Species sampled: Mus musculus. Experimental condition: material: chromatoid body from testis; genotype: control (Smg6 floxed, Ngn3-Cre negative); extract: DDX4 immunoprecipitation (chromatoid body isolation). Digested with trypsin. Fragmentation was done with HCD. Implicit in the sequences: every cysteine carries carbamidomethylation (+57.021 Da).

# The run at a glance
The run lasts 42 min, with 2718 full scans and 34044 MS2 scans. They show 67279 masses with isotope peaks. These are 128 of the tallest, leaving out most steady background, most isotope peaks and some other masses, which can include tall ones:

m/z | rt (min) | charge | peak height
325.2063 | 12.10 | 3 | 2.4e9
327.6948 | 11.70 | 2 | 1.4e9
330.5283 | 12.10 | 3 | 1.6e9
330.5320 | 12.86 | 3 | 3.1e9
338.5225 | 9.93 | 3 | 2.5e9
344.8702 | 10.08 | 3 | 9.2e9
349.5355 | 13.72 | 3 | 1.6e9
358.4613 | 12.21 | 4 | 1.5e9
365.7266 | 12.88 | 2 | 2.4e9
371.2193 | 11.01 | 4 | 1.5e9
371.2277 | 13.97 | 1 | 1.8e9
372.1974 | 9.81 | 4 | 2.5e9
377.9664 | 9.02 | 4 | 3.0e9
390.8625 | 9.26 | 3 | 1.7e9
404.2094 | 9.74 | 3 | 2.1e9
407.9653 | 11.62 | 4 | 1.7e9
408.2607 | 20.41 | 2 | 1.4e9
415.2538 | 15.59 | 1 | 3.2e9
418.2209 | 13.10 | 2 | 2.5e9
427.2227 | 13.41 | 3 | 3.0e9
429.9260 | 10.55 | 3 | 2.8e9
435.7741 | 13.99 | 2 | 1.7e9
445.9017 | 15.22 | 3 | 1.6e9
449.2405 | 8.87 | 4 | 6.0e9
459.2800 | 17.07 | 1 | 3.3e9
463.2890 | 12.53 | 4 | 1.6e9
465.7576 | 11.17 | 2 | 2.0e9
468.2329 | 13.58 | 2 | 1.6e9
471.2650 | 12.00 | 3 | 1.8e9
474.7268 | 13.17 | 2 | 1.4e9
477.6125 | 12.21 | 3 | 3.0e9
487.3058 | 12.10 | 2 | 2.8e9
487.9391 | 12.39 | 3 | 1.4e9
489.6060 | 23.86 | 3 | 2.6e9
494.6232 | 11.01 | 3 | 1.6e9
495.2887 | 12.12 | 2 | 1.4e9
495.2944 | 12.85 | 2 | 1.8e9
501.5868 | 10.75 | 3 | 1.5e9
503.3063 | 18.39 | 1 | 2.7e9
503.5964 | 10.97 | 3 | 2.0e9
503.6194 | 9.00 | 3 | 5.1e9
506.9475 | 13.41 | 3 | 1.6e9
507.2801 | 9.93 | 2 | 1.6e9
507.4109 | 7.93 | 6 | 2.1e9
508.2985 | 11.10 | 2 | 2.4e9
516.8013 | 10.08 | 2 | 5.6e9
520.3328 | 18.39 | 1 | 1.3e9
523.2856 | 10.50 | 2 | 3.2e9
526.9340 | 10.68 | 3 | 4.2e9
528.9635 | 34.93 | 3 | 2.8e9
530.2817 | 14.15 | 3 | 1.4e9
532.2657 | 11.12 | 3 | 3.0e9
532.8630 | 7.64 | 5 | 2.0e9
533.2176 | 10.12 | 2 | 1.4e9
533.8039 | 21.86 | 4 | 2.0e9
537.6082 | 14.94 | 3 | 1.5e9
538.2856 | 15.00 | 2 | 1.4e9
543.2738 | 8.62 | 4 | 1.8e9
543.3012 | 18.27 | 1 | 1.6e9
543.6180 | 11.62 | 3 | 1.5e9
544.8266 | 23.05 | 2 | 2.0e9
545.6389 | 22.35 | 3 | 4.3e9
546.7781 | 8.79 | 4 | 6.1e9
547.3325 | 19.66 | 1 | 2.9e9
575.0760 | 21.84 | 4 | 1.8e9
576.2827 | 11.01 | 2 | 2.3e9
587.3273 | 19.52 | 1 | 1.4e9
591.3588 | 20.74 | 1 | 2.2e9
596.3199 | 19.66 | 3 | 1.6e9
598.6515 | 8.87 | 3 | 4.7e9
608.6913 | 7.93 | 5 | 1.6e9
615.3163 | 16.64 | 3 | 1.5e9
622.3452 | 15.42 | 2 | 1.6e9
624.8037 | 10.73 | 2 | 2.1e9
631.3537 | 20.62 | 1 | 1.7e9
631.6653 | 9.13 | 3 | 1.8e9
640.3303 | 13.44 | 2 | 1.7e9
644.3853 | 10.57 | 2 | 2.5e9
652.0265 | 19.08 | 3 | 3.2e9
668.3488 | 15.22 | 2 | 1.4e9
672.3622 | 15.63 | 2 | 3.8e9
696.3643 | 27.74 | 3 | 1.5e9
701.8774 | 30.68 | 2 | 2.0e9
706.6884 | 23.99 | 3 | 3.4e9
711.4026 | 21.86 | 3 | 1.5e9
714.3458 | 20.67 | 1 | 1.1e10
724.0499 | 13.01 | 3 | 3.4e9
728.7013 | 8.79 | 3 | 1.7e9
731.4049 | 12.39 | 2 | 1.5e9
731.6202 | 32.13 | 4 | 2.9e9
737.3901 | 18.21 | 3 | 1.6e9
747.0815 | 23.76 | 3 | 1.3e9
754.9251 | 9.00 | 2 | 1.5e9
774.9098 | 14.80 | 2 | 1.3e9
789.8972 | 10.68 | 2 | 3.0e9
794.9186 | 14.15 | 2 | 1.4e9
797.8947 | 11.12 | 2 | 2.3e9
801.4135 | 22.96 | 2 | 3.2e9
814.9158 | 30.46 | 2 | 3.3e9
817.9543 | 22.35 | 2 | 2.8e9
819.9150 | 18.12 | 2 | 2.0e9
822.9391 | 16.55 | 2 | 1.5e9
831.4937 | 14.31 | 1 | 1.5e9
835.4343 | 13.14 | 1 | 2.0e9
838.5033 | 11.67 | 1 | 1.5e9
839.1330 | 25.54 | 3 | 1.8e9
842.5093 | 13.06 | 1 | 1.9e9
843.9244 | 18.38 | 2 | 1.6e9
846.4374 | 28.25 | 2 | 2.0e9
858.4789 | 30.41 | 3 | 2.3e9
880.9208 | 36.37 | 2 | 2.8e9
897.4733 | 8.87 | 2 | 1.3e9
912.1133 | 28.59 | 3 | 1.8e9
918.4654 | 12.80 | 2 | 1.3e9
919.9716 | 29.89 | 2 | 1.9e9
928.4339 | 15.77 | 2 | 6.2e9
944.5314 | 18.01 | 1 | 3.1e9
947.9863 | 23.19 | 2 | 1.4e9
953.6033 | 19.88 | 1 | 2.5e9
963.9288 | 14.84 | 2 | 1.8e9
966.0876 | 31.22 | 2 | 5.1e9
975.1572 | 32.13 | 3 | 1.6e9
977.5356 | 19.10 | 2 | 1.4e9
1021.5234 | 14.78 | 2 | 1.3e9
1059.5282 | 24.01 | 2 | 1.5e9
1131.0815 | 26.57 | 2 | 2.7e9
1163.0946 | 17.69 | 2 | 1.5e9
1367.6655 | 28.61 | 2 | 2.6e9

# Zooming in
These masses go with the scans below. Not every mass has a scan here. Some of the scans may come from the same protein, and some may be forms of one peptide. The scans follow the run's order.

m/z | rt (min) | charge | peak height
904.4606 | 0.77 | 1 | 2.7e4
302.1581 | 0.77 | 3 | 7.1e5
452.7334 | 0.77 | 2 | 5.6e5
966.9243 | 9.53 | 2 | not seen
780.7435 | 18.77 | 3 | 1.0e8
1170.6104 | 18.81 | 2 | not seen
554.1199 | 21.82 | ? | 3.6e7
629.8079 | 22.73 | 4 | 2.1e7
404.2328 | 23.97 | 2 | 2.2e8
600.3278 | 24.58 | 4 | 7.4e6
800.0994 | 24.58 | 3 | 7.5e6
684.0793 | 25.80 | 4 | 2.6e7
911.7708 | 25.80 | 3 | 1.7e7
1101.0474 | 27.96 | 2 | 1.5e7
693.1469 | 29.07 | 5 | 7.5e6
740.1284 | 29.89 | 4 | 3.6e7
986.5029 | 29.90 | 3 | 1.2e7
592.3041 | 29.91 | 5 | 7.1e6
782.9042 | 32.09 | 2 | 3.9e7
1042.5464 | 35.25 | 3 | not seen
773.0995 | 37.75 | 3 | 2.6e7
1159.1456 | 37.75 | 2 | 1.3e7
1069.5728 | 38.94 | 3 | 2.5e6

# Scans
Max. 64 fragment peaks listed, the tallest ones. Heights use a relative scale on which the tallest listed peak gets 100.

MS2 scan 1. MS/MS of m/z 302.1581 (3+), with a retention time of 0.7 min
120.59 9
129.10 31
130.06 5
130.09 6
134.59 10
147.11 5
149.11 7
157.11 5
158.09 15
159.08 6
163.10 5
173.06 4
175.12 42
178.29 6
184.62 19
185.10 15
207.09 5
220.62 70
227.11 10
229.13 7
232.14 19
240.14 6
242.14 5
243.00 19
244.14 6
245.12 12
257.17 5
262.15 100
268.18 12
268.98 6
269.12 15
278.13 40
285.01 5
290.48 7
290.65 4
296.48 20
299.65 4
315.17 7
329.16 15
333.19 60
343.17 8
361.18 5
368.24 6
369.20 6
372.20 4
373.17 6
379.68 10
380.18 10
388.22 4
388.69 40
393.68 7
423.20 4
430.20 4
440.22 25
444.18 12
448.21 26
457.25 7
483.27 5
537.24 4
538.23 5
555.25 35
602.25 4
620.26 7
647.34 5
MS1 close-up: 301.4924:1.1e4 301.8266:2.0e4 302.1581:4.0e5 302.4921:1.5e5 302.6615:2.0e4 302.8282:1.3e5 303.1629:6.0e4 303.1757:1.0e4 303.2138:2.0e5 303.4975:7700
Assigned peaks: 134.59 b2-NH3++ | 157.11 y1-H2O | 158.09 y1-NH3 | 159.08 internal AS | 163.10 b3-NH3++ | 173.06 internal GD | 175.12 y1 | 220.62 b4-NH3++ | 229.13 b4++ | 244.14 y2-H2O | 245.12 y2-NH3 | 262.15 y2 | 268.18 b2-NH3 | 278.13 b5-NH3++ | 296.48 precursor-NH3+++ | 315.17 y3-H2O | 329.16 internal RGD | 333.19 y3 | 379.68 y7-H2O++ | 380.18 y7-NH3++ | 388.69 y7++ | 430.20 y4-H2O | 440.22 b4-NH3 | 444.18 internal RGDD | 448.21 y4 | 457.25 b4 | 555.25 b5-NH3 | 602.25 y6-H2O | 620.26 y6
Sequence: KRGDDASR
Certainty: almost certain
Protein: Spermatid nuclear transition protein 1 (Tnp1, P10856)

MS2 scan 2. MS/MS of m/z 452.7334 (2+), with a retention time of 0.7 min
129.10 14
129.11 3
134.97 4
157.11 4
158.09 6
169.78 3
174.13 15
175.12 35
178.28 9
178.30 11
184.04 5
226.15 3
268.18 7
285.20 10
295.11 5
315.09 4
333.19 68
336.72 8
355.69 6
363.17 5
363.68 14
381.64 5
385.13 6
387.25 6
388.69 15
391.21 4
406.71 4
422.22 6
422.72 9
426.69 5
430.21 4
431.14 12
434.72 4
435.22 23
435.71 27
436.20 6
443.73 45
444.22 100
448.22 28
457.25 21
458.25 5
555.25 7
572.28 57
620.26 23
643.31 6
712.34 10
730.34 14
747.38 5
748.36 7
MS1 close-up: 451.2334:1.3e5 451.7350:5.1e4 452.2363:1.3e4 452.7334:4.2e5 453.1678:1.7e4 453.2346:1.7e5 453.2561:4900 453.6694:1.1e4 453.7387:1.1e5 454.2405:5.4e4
The same neutral mass as scan 1, at another charge and at about the same time. The peaks in common include scan 1's b4, y1, y3, y4, y6 and y7++.
Assigned peaks: 157.11 y1-H2O | 158.09 y1-NH3 | 175.12 y1 | 268.18 b2-NH3 | 285.20 b2 | 333.19 y3 | 388.69 y7++ | 443.73 precursor-H2O++ | 444.22 precursor-NH3++ | 448.22 y4 | 457.25 b4 | 555.25 b5-NH3 | 572.28 b5 | 620.26 y6 | 643.31 b6 | 712.34 b7-H2O | 730.34 b7
Sequence: KRGDDASR
Certainty: almost certain
Protein: Spermatid nuclear transition protein 1 (Tnp1, P10856)

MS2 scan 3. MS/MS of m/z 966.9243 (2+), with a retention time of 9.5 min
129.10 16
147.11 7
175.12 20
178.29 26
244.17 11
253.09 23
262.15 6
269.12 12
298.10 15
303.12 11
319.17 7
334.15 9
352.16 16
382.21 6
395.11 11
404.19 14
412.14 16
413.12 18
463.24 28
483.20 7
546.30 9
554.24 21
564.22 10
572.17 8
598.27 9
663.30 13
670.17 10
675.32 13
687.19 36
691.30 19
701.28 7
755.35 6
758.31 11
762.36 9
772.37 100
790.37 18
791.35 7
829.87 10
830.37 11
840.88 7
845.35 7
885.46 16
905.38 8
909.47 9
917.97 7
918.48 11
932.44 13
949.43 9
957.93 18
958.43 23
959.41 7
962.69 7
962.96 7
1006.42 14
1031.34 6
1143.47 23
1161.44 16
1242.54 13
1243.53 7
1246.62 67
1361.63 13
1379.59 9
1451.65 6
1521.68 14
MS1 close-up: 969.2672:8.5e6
Assigned peaks: 129.10 y1-H2O | 147.11 y1 | 244.17 y2 | 253.09 b2 | 334.15 b3-H2O | 352.16 b3 | 404.19 y3 | 483.20 b4 | 554.24 b5 | 564.22 y4 | 663.30 a6 | 691.30 b6 | 701.28 y5 | 758.31 y6 | 790.37 b7 | 791.35 y13++ | 840.88 y14++ | 845.35 b14++ | 905.38 y7 | 1006.42 y8 | 1143.47 y9 | 1242.54 y10
Sequence: HDVMAHVHTFGHCCPK
Certainty: almost certain
Protein: Adenylosuccinate lyase (Adsl, P54822)

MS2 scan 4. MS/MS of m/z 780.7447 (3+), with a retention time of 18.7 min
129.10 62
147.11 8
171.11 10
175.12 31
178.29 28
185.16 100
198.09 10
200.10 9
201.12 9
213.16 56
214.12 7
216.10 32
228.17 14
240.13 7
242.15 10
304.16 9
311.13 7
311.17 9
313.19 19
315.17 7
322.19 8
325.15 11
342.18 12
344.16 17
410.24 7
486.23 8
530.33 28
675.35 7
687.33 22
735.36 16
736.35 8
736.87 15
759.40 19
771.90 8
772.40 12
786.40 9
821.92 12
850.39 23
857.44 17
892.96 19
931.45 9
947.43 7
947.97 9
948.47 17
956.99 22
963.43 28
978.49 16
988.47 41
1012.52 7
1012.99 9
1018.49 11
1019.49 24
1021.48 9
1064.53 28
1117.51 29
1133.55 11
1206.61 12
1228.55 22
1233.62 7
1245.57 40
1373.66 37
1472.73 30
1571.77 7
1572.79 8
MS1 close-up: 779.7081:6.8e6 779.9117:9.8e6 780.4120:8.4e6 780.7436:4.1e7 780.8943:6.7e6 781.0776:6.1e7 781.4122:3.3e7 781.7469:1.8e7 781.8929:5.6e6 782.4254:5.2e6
Assigned peaks: 171.11 internal AV | 175.12 y1 | 185.16 a2 | 198.09 internal SQ-H2O | 200.10 internal QA | 201.12 internal LS | 213.16 b2 | 214.12 internal AAA | 216.10 internal SQ | 228.17 internal VK | 242.15 internal AAV | 304.16 y2 | 313.19 internal AAAV | 342.18 internal QAAA | 344.16 internal SQQ | 410.24 b4-H2O | 530.33 y4 | 687.33 y12++ | 736.87 y13++ | 759.40 y6 | 786.40 y14++ | 821.92 y15++ | 857.44 y16++ | 892.96 y17++ | 931.45 y8 | 947.97 y18-H2O++ | 948.47 y18-NH3++ | 956.99 y18++ | 988.47 y9 | 1012.52 y19-NH3++ | 1064.53 y20++ | 1117.51 y10 | 1228.55 y11-NH3 | 1245.57 y11 | 1373.66 y12 | 1472.73 y13 | 1571.77 y14
Sequence: VLSQQAAAVVKQEGGDNDLIER
Certainty: almost certain
Protein: Adenylosuccinate lyase (Adsl, P54822)

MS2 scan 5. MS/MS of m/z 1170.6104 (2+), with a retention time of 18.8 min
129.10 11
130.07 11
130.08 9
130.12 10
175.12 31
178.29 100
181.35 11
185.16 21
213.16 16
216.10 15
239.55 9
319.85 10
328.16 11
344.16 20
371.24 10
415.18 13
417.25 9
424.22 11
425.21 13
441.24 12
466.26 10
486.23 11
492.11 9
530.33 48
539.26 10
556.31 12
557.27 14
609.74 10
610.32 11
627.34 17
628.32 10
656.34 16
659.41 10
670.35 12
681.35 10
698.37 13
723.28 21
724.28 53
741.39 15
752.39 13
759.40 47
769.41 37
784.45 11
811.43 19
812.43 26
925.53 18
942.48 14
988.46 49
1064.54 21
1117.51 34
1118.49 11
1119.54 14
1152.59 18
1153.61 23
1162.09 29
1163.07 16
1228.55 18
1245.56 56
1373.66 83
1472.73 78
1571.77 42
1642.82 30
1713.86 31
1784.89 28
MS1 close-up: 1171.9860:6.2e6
Same neutral mass as scan 4, in a different charge state and at about the same time. The peaks in common include scan 4's y6, y9, y10, y11, y12, y13, y14 and y20++.
Assigned peaks: 175.12 y1 | 185.16 a2 | 213.16 b2 | 216.10 internal SQ | 328.16 internal QQA | 417.25 y3 | 530.33 y4 | 556.31 b5 | 610.32 b6-NH3 | 627.34 b6 | 628.32 y5-NH3 | 681.35 b7-NH3 | 698.37 b7 | 741.39 y6-H2O | 752.39 b8-NH3 | 759.40 y6 | 769.41 b8 | 988.46 y9 | 1064.54 y20++ | 1117.51 y10 | 1162.09 precursor-NH3++ | 1228.55 y11-NH3 | 1245.56 y11 | 1373.66 y12 | 1472.73 y13 | 1571.77 y14 | 1642.82 y15 | 1713.86 y16 | 1784.89 y17
Sequence: VLSQQAAAVVKQEGGDNDLIER
Certainty: almost certain
Protein: Adenylosuccinate lyase (Adsl, P54822)

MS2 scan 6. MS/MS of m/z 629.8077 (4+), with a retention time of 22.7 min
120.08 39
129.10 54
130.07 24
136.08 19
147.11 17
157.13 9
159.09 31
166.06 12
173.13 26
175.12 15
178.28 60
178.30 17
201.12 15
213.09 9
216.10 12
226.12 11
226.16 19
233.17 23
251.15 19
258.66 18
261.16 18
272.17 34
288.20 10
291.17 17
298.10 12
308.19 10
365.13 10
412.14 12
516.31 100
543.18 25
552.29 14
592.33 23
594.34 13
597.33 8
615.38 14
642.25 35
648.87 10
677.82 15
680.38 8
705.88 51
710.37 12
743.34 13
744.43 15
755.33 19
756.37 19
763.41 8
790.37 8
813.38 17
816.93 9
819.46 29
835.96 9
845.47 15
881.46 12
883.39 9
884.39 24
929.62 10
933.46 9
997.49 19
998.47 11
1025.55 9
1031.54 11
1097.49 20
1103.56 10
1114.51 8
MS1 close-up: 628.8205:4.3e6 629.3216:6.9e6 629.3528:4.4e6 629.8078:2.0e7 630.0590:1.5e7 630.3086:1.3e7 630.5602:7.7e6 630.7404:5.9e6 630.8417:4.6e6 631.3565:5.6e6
Assigned peaks: 129.10 y1-H2O | 147.11 y1 | 159.09 imm(W) | 258.66 y5++ | 291.17 y3 | 298.10 b2 | 308.19 y6++ | 412.14 b3 | 516.31 y5 | 543.18 b4 | 615.38 y6 | 642.25 b5 | 677.82 b11++ | 710.37 y12++ | 743.34 b12++ | 744.43 y7 | 755.33 b6 | 816.93 y14++ | 845.47 y8 | 1031.54 y9 | 1097.49 b9
Sequence: HCNMVLENVKEMWTEVPKSGK
Certainty: almost certain
Protein: Small nuclear ribonucleoprotein Sm D2 (Snrpd2, P62317)

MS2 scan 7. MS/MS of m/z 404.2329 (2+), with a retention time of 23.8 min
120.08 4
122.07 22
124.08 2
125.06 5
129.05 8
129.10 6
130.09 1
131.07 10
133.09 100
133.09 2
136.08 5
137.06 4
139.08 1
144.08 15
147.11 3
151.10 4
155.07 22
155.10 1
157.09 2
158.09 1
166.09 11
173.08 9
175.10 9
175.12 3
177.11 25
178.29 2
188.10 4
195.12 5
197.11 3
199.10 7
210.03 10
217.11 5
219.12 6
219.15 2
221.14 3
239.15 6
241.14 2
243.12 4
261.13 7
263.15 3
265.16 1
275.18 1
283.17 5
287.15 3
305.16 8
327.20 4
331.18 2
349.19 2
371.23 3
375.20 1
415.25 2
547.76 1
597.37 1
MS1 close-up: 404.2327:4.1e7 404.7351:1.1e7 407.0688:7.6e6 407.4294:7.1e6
Assigned peaks: -
Sequence: no confident match

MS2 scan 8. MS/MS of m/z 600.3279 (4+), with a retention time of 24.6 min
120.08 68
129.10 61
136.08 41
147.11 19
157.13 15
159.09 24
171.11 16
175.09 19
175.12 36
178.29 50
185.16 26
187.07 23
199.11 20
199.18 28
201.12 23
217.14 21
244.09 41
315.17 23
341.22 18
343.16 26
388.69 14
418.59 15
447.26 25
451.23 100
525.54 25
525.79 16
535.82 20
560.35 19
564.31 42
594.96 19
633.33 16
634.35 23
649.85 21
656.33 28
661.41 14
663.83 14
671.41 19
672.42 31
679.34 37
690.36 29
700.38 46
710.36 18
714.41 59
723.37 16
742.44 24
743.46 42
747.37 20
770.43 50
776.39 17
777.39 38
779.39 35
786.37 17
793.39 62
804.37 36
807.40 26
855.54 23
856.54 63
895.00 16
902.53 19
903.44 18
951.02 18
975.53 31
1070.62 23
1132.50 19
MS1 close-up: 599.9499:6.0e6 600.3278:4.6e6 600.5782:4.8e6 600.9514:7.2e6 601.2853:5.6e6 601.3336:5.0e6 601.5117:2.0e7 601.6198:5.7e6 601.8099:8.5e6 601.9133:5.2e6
Assigned peaks: 120.08 imm(F) | 175.12 y1 | 187.07 b2 | 525.54 y19++++ | 525.79 y19++++ M+1 | 535.82 y10++ | 560.35 y5 | 634.35 y17+++ | 656.33 b12-NH3++ | 661.41 y6 | 700.38 y19+++ | 902.53 y8 | 951.02 y17++ | 1070.62 y10
Sequence: ADLPTLGFTHFQPAQLTTVGKR
Certainty: highly likely
Protein: Adenylosuccinate lyase (Adsl, P54822)

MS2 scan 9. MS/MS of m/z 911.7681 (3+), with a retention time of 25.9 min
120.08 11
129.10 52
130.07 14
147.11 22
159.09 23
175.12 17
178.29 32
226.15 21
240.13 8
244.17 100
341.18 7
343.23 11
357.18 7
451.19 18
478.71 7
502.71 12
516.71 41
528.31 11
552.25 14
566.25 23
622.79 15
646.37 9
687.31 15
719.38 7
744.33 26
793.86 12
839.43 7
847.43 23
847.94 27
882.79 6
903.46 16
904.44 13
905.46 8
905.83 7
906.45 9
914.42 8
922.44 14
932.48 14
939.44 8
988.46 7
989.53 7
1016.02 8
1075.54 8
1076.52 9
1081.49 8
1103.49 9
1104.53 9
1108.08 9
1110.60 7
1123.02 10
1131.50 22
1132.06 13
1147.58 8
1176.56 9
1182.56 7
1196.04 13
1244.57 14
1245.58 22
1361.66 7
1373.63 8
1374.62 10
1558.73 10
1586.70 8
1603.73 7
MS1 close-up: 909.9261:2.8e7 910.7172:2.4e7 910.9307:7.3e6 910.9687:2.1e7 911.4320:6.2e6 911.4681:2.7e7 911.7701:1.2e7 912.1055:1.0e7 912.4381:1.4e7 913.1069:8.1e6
Assigned peaks: 120.08 imm(F) | 129.10 y1-H2O | 147.11 y1 | 159.09 imm(W) | 226.15 y2-H2O | 244.17 y2 | 343.23 y3 | 357.18 internal LEN | 451.19 b7++ | 516.71 b8++ | 566.25 b9++ | 622.79 b10++ | 687.31 b11++ | 744.33 b12++ | 793.86 b13++ | 922.44 b15++ | 1103.49 a9 | 1123.02 b18-NH3++ | 1131.50 b9 | 1147.58 y9 | 1196.04 b19++ | 1244.57 b10 | 1245.58 b20++ | 1373.63 b11 | 1558.73 a13 | 1586.70 b13
Sequence: AFDRHCNMVLENVKEMWTEVPK
Certainty: almost certain
Protein: Small nuclear ribonucleoprotein Sm D2 (Snrpd2, P62317)

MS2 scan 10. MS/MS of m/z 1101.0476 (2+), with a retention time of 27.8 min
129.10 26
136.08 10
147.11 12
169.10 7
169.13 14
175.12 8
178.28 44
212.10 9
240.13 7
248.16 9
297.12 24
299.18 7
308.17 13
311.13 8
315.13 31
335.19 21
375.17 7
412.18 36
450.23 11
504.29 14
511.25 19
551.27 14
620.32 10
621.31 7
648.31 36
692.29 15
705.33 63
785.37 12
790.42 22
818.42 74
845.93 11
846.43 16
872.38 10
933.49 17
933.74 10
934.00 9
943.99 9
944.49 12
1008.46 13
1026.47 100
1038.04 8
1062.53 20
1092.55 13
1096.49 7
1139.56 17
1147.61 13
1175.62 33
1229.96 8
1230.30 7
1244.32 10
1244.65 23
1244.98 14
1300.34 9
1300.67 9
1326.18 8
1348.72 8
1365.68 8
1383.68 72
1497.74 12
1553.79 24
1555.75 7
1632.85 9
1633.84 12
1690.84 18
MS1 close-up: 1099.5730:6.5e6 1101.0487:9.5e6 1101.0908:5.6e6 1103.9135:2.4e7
Assigned peaks: 129.10 y1-H2O | 147.11 y1 | 212.10 internal NP | 248.16 y2 | 297.12 b3-H2O | 308.17 internal HGL | 315.13 b3 | 335.19 y3 | 412.18 b4 | 504.29 internal PVHGL | 511.25 b5 | 551.27 y5 | 620.32 a6 | 648.31 b6 | 705.33 b7 | 785.37 y7 | 790.42 a8 | 818.42 b8 | 845.93 y16++ | 846.43 y16++ M+1 | 943.99 y18++ | 944.49 y18++ M+1 | 1008.46 y10-H2O | 1026.47 y10 | 1062.53 b10 | 1139.56 y11 | 1175.62 b11 | 1365.68 y13-H2O | 1383.68 y13 | 1553.79 y15 | 1690.84 y16
Sequence: (ac)-GTNPVHGLPFLPGSSFTDSTK
Certainty: almost certain
Protein: EF-hand domain-containing protein 1 (Efhc1, Q9D9T8)

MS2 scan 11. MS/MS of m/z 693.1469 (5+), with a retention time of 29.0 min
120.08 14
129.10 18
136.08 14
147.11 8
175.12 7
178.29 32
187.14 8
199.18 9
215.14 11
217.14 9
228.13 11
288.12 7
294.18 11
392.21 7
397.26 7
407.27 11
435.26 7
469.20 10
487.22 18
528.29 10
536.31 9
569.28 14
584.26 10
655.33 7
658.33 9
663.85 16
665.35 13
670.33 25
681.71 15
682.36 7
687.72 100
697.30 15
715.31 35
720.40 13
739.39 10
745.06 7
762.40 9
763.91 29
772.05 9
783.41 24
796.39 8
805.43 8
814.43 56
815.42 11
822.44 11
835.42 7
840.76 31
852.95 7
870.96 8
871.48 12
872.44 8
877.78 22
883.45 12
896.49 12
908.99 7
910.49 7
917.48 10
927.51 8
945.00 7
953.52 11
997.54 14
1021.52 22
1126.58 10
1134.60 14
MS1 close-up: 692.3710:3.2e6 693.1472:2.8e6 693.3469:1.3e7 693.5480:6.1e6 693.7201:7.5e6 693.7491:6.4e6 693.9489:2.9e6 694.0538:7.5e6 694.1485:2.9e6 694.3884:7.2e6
Assigned peaks: 129.10 y1-H2O | 147.11 y1 | 288.12 internal TGE | 397.26 y3 | 469.20 b5-H2O | 487.22 b5 | 528.29 y4 | 584.26 b6 | 665.35 y5 | 697.30 b7-H2O | 715.31 b7 | 745.06 y19+++ | 822.44 y14-H2O++ | 840.76 y22+++ | 883.45 y23+++ | 945.00 y16++ | 1021.52 y8 | 1134.60 y9
Sequence: QATGEPMVQGTEESKVQDLDALIDQIHMHLK
Certainty: highly likely
Protein: EF-hand domain-containing protein 1 (Efhc1, Q9D9T8)
Probably mixed in: QPLLTSLSIETILTHEQR [z=3] - 175.12 y1 | 569.28 y4 | 670.33 y5 | 783.41 y6 | 997.54 y8 | 1126.58 y9

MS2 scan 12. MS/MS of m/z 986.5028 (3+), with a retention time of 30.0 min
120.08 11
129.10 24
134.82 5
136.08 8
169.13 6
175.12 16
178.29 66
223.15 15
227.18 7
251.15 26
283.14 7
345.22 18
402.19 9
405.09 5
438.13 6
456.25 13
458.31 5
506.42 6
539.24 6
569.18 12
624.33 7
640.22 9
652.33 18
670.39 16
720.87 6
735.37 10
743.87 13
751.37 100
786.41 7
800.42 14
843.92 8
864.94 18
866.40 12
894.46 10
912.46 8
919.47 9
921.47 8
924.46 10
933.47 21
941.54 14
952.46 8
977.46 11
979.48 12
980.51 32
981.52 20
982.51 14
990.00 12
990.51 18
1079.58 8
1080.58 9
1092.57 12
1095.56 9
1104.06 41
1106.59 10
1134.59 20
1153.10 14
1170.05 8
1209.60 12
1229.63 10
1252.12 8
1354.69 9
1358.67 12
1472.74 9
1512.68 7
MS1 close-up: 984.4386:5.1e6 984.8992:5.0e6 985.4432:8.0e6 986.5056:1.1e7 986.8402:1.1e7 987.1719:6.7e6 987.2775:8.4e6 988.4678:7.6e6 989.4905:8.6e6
Assigned peaks: 120.08 imm(F) | 136.08 imm(Y) | 175.12 y1 | 223.15 internal IH-CO | 227.18 internal LL | 251.15 internal IH | 456.25 b4 | 735.37 b13-NH3++ | 743.87 b13++ | 751.37 y7 | 800.42 b14++ | 843.92 y15++ | 864.94 b15++ | 866.40 y8 | 912.46 y16++ | 924.46 b8 | 933.47 b16++ | 979.48 y9 | 980.51 precursor-H2O+++ | 990.00 b17++ | 990.51 b17++ M+1 | 1092.57 y10 | 1095.56 b19-NH3++ | 1104.06 b19++ | 1134.59 b10 | 1229.63 y11 | 1354.69 b24-H2O++ | 1358.67 b12
Sequence: IRADAYFSPIHSQLEHLLDPSSFTGR
Certainty: almost certain
Protein: Adenylosuccinate lyase (Adsl, P54822)

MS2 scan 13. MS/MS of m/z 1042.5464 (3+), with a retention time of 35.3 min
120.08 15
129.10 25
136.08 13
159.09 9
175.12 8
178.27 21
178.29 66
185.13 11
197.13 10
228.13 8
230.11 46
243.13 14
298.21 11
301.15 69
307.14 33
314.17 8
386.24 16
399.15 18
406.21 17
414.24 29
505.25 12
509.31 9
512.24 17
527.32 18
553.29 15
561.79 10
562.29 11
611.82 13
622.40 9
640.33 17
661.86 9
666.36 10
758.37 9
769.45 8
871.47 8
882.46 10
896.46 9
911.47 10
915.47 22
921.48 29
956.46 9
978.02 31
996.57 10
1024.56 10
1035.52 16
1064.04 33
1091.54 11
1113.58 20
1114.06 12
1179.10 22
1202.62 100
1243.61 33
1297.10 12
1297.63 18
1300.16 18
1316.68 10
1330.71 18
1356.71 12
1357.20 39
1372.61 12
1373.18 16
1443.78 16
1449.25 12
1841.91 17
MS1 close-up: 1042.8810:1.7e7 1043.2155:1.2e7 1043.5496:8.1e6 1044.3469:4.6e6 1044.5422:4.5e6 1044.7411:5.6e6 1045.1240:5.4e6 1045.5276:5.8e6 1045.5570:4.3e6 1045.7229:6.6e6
Assigned peaks: 120.08 imm(F) | 129.10 y1-H2O | 185.13 internal AI | 230.11 b2 | 243.13 internal LE | 298.21 internal AIL | 301.15 b3 | 307.14 y2 | 386.24 a4 | 399.15 internal PDAD | 406.21 y3 | 414.24 b4 | 509.31 b5-H2O | 527.32 b5 | 553.29 y4 | 622.40 b6-H2O | 640.33 internal PDADIK | 666.36 y5 | 769.45 b7 | 882.46 b8-H2O | 921.48 y16++ | 978.02 y17++ | 1035.52 y18++ | 1064.04 y19++ | 1113.58 y20++ | 1179.10 y21++ | 1202.62 y10 | 1243.61 y22++ | 1300.16 y23++ | 1330.71 y11 | 1356.71 y24++ | 1443.78 y12
Sequence: TQAILLEMVGDLPDADIKPPENVLFVCK
Certainty: almost certain
Protein: Peptidyl-prolyl cis-trans isomerase-like 4 (Ppil4, Q9CXG3)

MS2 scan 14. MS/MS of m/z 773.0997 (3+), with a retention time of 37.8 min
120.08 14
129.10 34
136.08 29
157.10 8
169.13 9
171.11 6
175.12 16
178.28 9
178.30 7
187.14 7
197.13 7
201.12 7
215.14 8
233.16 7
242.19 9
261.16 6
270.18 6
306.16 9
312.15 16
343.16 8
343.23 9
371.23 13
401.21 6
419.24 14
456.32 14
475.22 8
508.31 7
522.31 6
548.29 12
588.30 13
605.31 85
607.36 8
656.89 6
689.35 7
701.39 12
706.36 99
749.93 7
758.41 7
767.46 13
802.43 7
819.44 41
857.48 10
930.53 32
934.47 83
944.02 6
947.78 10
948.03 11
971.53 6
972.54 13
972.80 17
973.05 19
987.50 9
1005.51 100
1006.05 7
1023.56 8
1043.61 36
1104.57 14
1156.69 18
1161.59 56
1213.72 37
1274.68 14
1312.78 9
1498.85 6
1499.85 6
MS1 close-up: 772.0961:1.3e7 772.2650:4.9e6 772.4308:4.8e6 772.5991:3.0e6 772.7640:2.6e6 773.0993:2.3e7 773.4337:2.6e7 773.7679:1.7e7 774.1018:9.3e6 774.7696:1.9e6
Assigned peaks: 129.10 internal GV-CO | 136.08 imm(Y) | 157.10 internal GV | 169.13 b3-H2O++ | 171.11 internal LG | 175.12 y1 | 187.14 internal LT-CO | 197.13 internal PV | 215.14 internal LT | 242.19 b2 | 270.18 internal LGV | 306.16 y2 | 312.15 internal PVD | 343.16 internal GVAD | 343.23 internal KLT | 419.24 y3 | 456.32 b4 | 475.22 internal PVDY | 522.31 b9++ | 548.29 y4 | 588.30 internal PVDYL | 605.31 y5 | 607.36 b11++ | 656.89 b12++ | 701.39 internal PVDYLL | 706.36 y6 | 749.93 b14++ | 767.46 b7 | 819.44 y7 | 930.53 b8 | 934.47 y8 | 987.50 y9-H2O | 1005.51 y9 | 1043.61 b9 | 1104.57 y10 | 1156.69 b10 | 1161.59 y11 | 1213.72 b11 | 1274.68 y12 | 1312.78 b12 | 1498.85 b14 | 1499.85 b14 M+1
Sequence: LKLTPVDYLLGVADLTGELMR
Certainty: almost certain
Protein: Translin-associated protein X (Tsnax, Q9QZE7)

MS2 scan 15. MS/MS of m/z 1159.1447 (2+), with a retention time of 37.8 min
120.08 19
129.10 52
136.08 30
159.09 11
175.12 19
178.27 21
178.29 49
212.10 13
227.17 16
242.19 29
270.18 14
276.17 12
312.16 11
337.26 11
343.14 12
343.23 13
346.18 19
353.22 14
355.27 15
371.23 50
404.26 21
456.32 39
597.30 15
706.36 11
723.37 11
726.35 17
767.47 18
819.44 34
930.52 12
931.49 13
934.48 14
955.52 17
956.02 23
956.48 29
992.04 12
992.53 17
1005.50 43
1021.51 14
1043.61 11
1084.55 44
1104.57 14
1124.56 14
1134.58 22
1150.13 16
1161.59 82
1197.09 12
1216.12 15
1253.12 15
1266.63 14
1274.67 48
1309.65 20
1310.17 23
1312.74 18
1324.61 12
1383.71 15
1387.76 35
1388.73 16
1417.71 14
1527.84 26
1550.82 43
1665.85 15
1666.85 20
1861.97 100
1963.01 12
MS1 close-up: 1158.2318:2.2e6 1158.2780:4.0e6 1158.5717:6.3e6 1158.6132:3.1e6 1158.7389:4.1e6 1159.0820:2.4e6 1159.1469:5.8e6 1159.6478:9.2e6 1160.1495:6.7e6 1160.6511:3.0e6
Same neutral mass as scan 14, in a different charge state and at about the same time. Recurring here: that scan's y1, y6, y7, y8, y9, y10, y11 and y12.
Assigned peaks: 136.08 imm(Y) | 175.12 y1 | 227.17 internal LL | 242.19 b2 | 270.18 internal LGV | 312.16 internal PVD | 337.26 b3-H2O | 343.23 internal KLT | 355.27 b3 | 456.32 b4 | 706.36 y6 | 767.47 b7 | 819.44 y7 | 930.52 b8 | 931.49 y17++ | 934.48 y8 | 1005.50 y9 | 1043.61 b9 | 1104.57 y10 | 1150.13 precursor-H2O++ | 1161.59 y11 | 1274.67 y12 | 1387.76 y13 | 1550.82 y14 | 1665.85 y15 | 1666.85 y15 M+1 | 1861.97 y17 | 1963.01 y18
Sequence: LKLTPVDYLLGVADLTGELMR
Certainty: almost certain
Protein: Translin-associated protein X (Tsnax, Q9QZE7)

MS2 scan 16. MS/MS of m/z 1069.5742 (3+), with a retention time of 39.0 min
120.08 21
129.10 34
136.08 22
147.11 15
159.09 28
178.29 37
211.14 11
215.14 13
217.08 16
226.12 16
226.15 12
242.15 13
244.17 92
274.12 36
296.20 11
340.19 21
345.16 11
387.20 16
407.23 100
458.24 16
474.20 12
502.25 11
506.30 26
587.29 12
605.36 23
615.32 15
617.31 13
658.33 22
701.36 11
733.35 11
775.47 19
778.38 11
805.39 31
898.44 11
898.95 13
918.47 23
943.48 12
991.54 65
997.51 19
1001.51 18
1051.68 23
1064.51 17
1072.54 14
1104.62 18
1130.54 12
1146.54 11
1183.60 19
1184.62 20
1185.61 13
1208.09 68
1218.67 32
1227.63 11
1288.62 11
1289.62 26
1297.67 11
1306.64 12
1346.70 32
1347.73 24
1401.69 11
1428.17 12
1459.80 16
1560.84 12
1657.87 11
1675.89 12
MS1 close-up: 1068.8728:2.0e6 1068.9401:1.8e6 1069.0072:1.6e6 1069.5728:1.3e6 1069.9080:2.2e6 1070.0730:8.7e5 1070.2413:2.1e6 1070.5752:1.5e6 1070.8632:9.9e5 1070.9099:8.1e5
Assigned peaks: 120.08 imm(F) | 129.10 y1-H2O | 136.08 imm(Y) | 147.11 y1 | 215.14 internal LT | 217.08 internal DT | 226.15 y2-H2O | 242.15 internal LQ | 244.17 y2 | 274.12 b2 | 345.16 internal CLA | 387.20 b3 | 407.23 y3 | 458.24 b4 | 474.20 internal CLAE | 506.30 y4 | 587.29 b5 | 605.36 y5 | 658.33 b6 | 775.47 y7 | 805.39 b7 | 918.47 b8 | 991.54 y9 | 1001.51 b9-H2O | 1072.54 b10-H2O | 1104.62 y10 | 1218.67 y11 | 1288.62 b12-H2O | 1306.64 b12 | 1401.69 b13-H2O | 1459.80 y13 | 1560.84 y14 | 1657.87 y15-NH3
Sequence: ICLAEAFLTADTILNTLQNISEGLVVYPK
Certainty: almost certain
Protein: Adenylosuccinate lyase (Adsl, P54822)

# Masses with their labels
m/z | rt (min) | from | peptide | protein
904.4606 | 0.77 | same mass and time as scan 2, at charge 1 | KRGDDASR | Tnp1
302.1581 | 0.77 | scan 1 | KRGDDASR | Tnp1
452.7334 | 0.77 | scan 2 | KRGDDASR | Tnp1
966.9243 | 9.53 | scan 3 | HDVMAHVHTFGHCCPK | Adsl
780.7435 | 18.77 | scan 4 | VLSQQAAAVVKQEGGDNDLIER | Adsl
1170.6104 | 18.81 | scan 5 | VLSQQAAAVVKQEGGDNDLIER | Adsl
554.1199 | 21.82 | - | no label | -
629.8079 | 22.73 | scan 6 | HCNMVLENVKEMWTEVPKSGK | Snrpd2
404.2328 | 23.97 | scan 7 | no label | -
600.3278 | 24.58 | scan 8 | ADLPTLGFTHFQPAQLTTVGKR | Adsl
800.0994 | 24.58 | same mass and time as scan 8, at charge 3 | ADLPTLGFTHFQPAQLTTVGKR | Adsl
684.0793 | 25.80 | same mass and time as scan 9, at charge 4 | AFDRHCNMVLENVKEMWTEVPK | Snrpd2
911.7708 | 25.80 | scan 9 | AFDRHCNMVLENVKEMWTEVPK | Snrpd2
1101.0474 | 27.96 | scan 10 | (ac)-GTNPVHGLPFLPGSSFTDSTK | Efhc1
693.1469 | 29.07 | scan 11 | QATGEPMVQGTEESKVQDLDALIDQIHMHLK | Efhc1
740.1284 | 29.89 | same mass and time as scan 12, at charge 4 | IRADAYFSPIHSQLEHLLDPSSFTGR | Adsl
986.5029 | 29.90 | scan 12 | IRADAYFSPIHSQLEHLLDPSSFTGR | Adsl
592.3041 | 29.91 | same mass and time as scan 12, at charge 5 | IRADAYFSPIHSQLEHLLDPSSFTGR | Adsl
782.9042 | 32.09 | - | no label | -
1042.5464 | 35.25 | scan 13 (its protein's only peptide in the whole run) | TQAILLEMVGDLPDADIKPPENVLFVCK | Ppil4 (rests on one peptide)
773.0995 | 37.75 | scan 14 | LKLTPVDYLLGVADLTGELMR | Tsnax
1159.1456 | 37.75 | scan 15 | LKLTPVDYLLGVADLTGELMR | Tsnax
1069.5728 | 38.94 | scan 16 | ICLAEAFLTADTILNTLQNISEGLVVYPK | Adsl

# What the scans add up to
- Scans 3, 4, 5, 8, 12 and 16: 5 peptides of Adenylosuccinate lyase (Adsl, P54822). These scans cover residues 86-101, 150-171, 339-367 and 405-452 of its 484 residues.
- Scans 6 and 9: 2 peptides of Small nuclear ribonucleoprotein Sm D2 (Snrpd2, P62317). These scans cover residues 58-82 of its 118 residues.
- Scans 10 and 11: 2 peptides of EF-hand domain-containing protein 1 (Efhc1, Q9D9T8). These scans cover residues 2-22 and 549-579 of its 648 residues.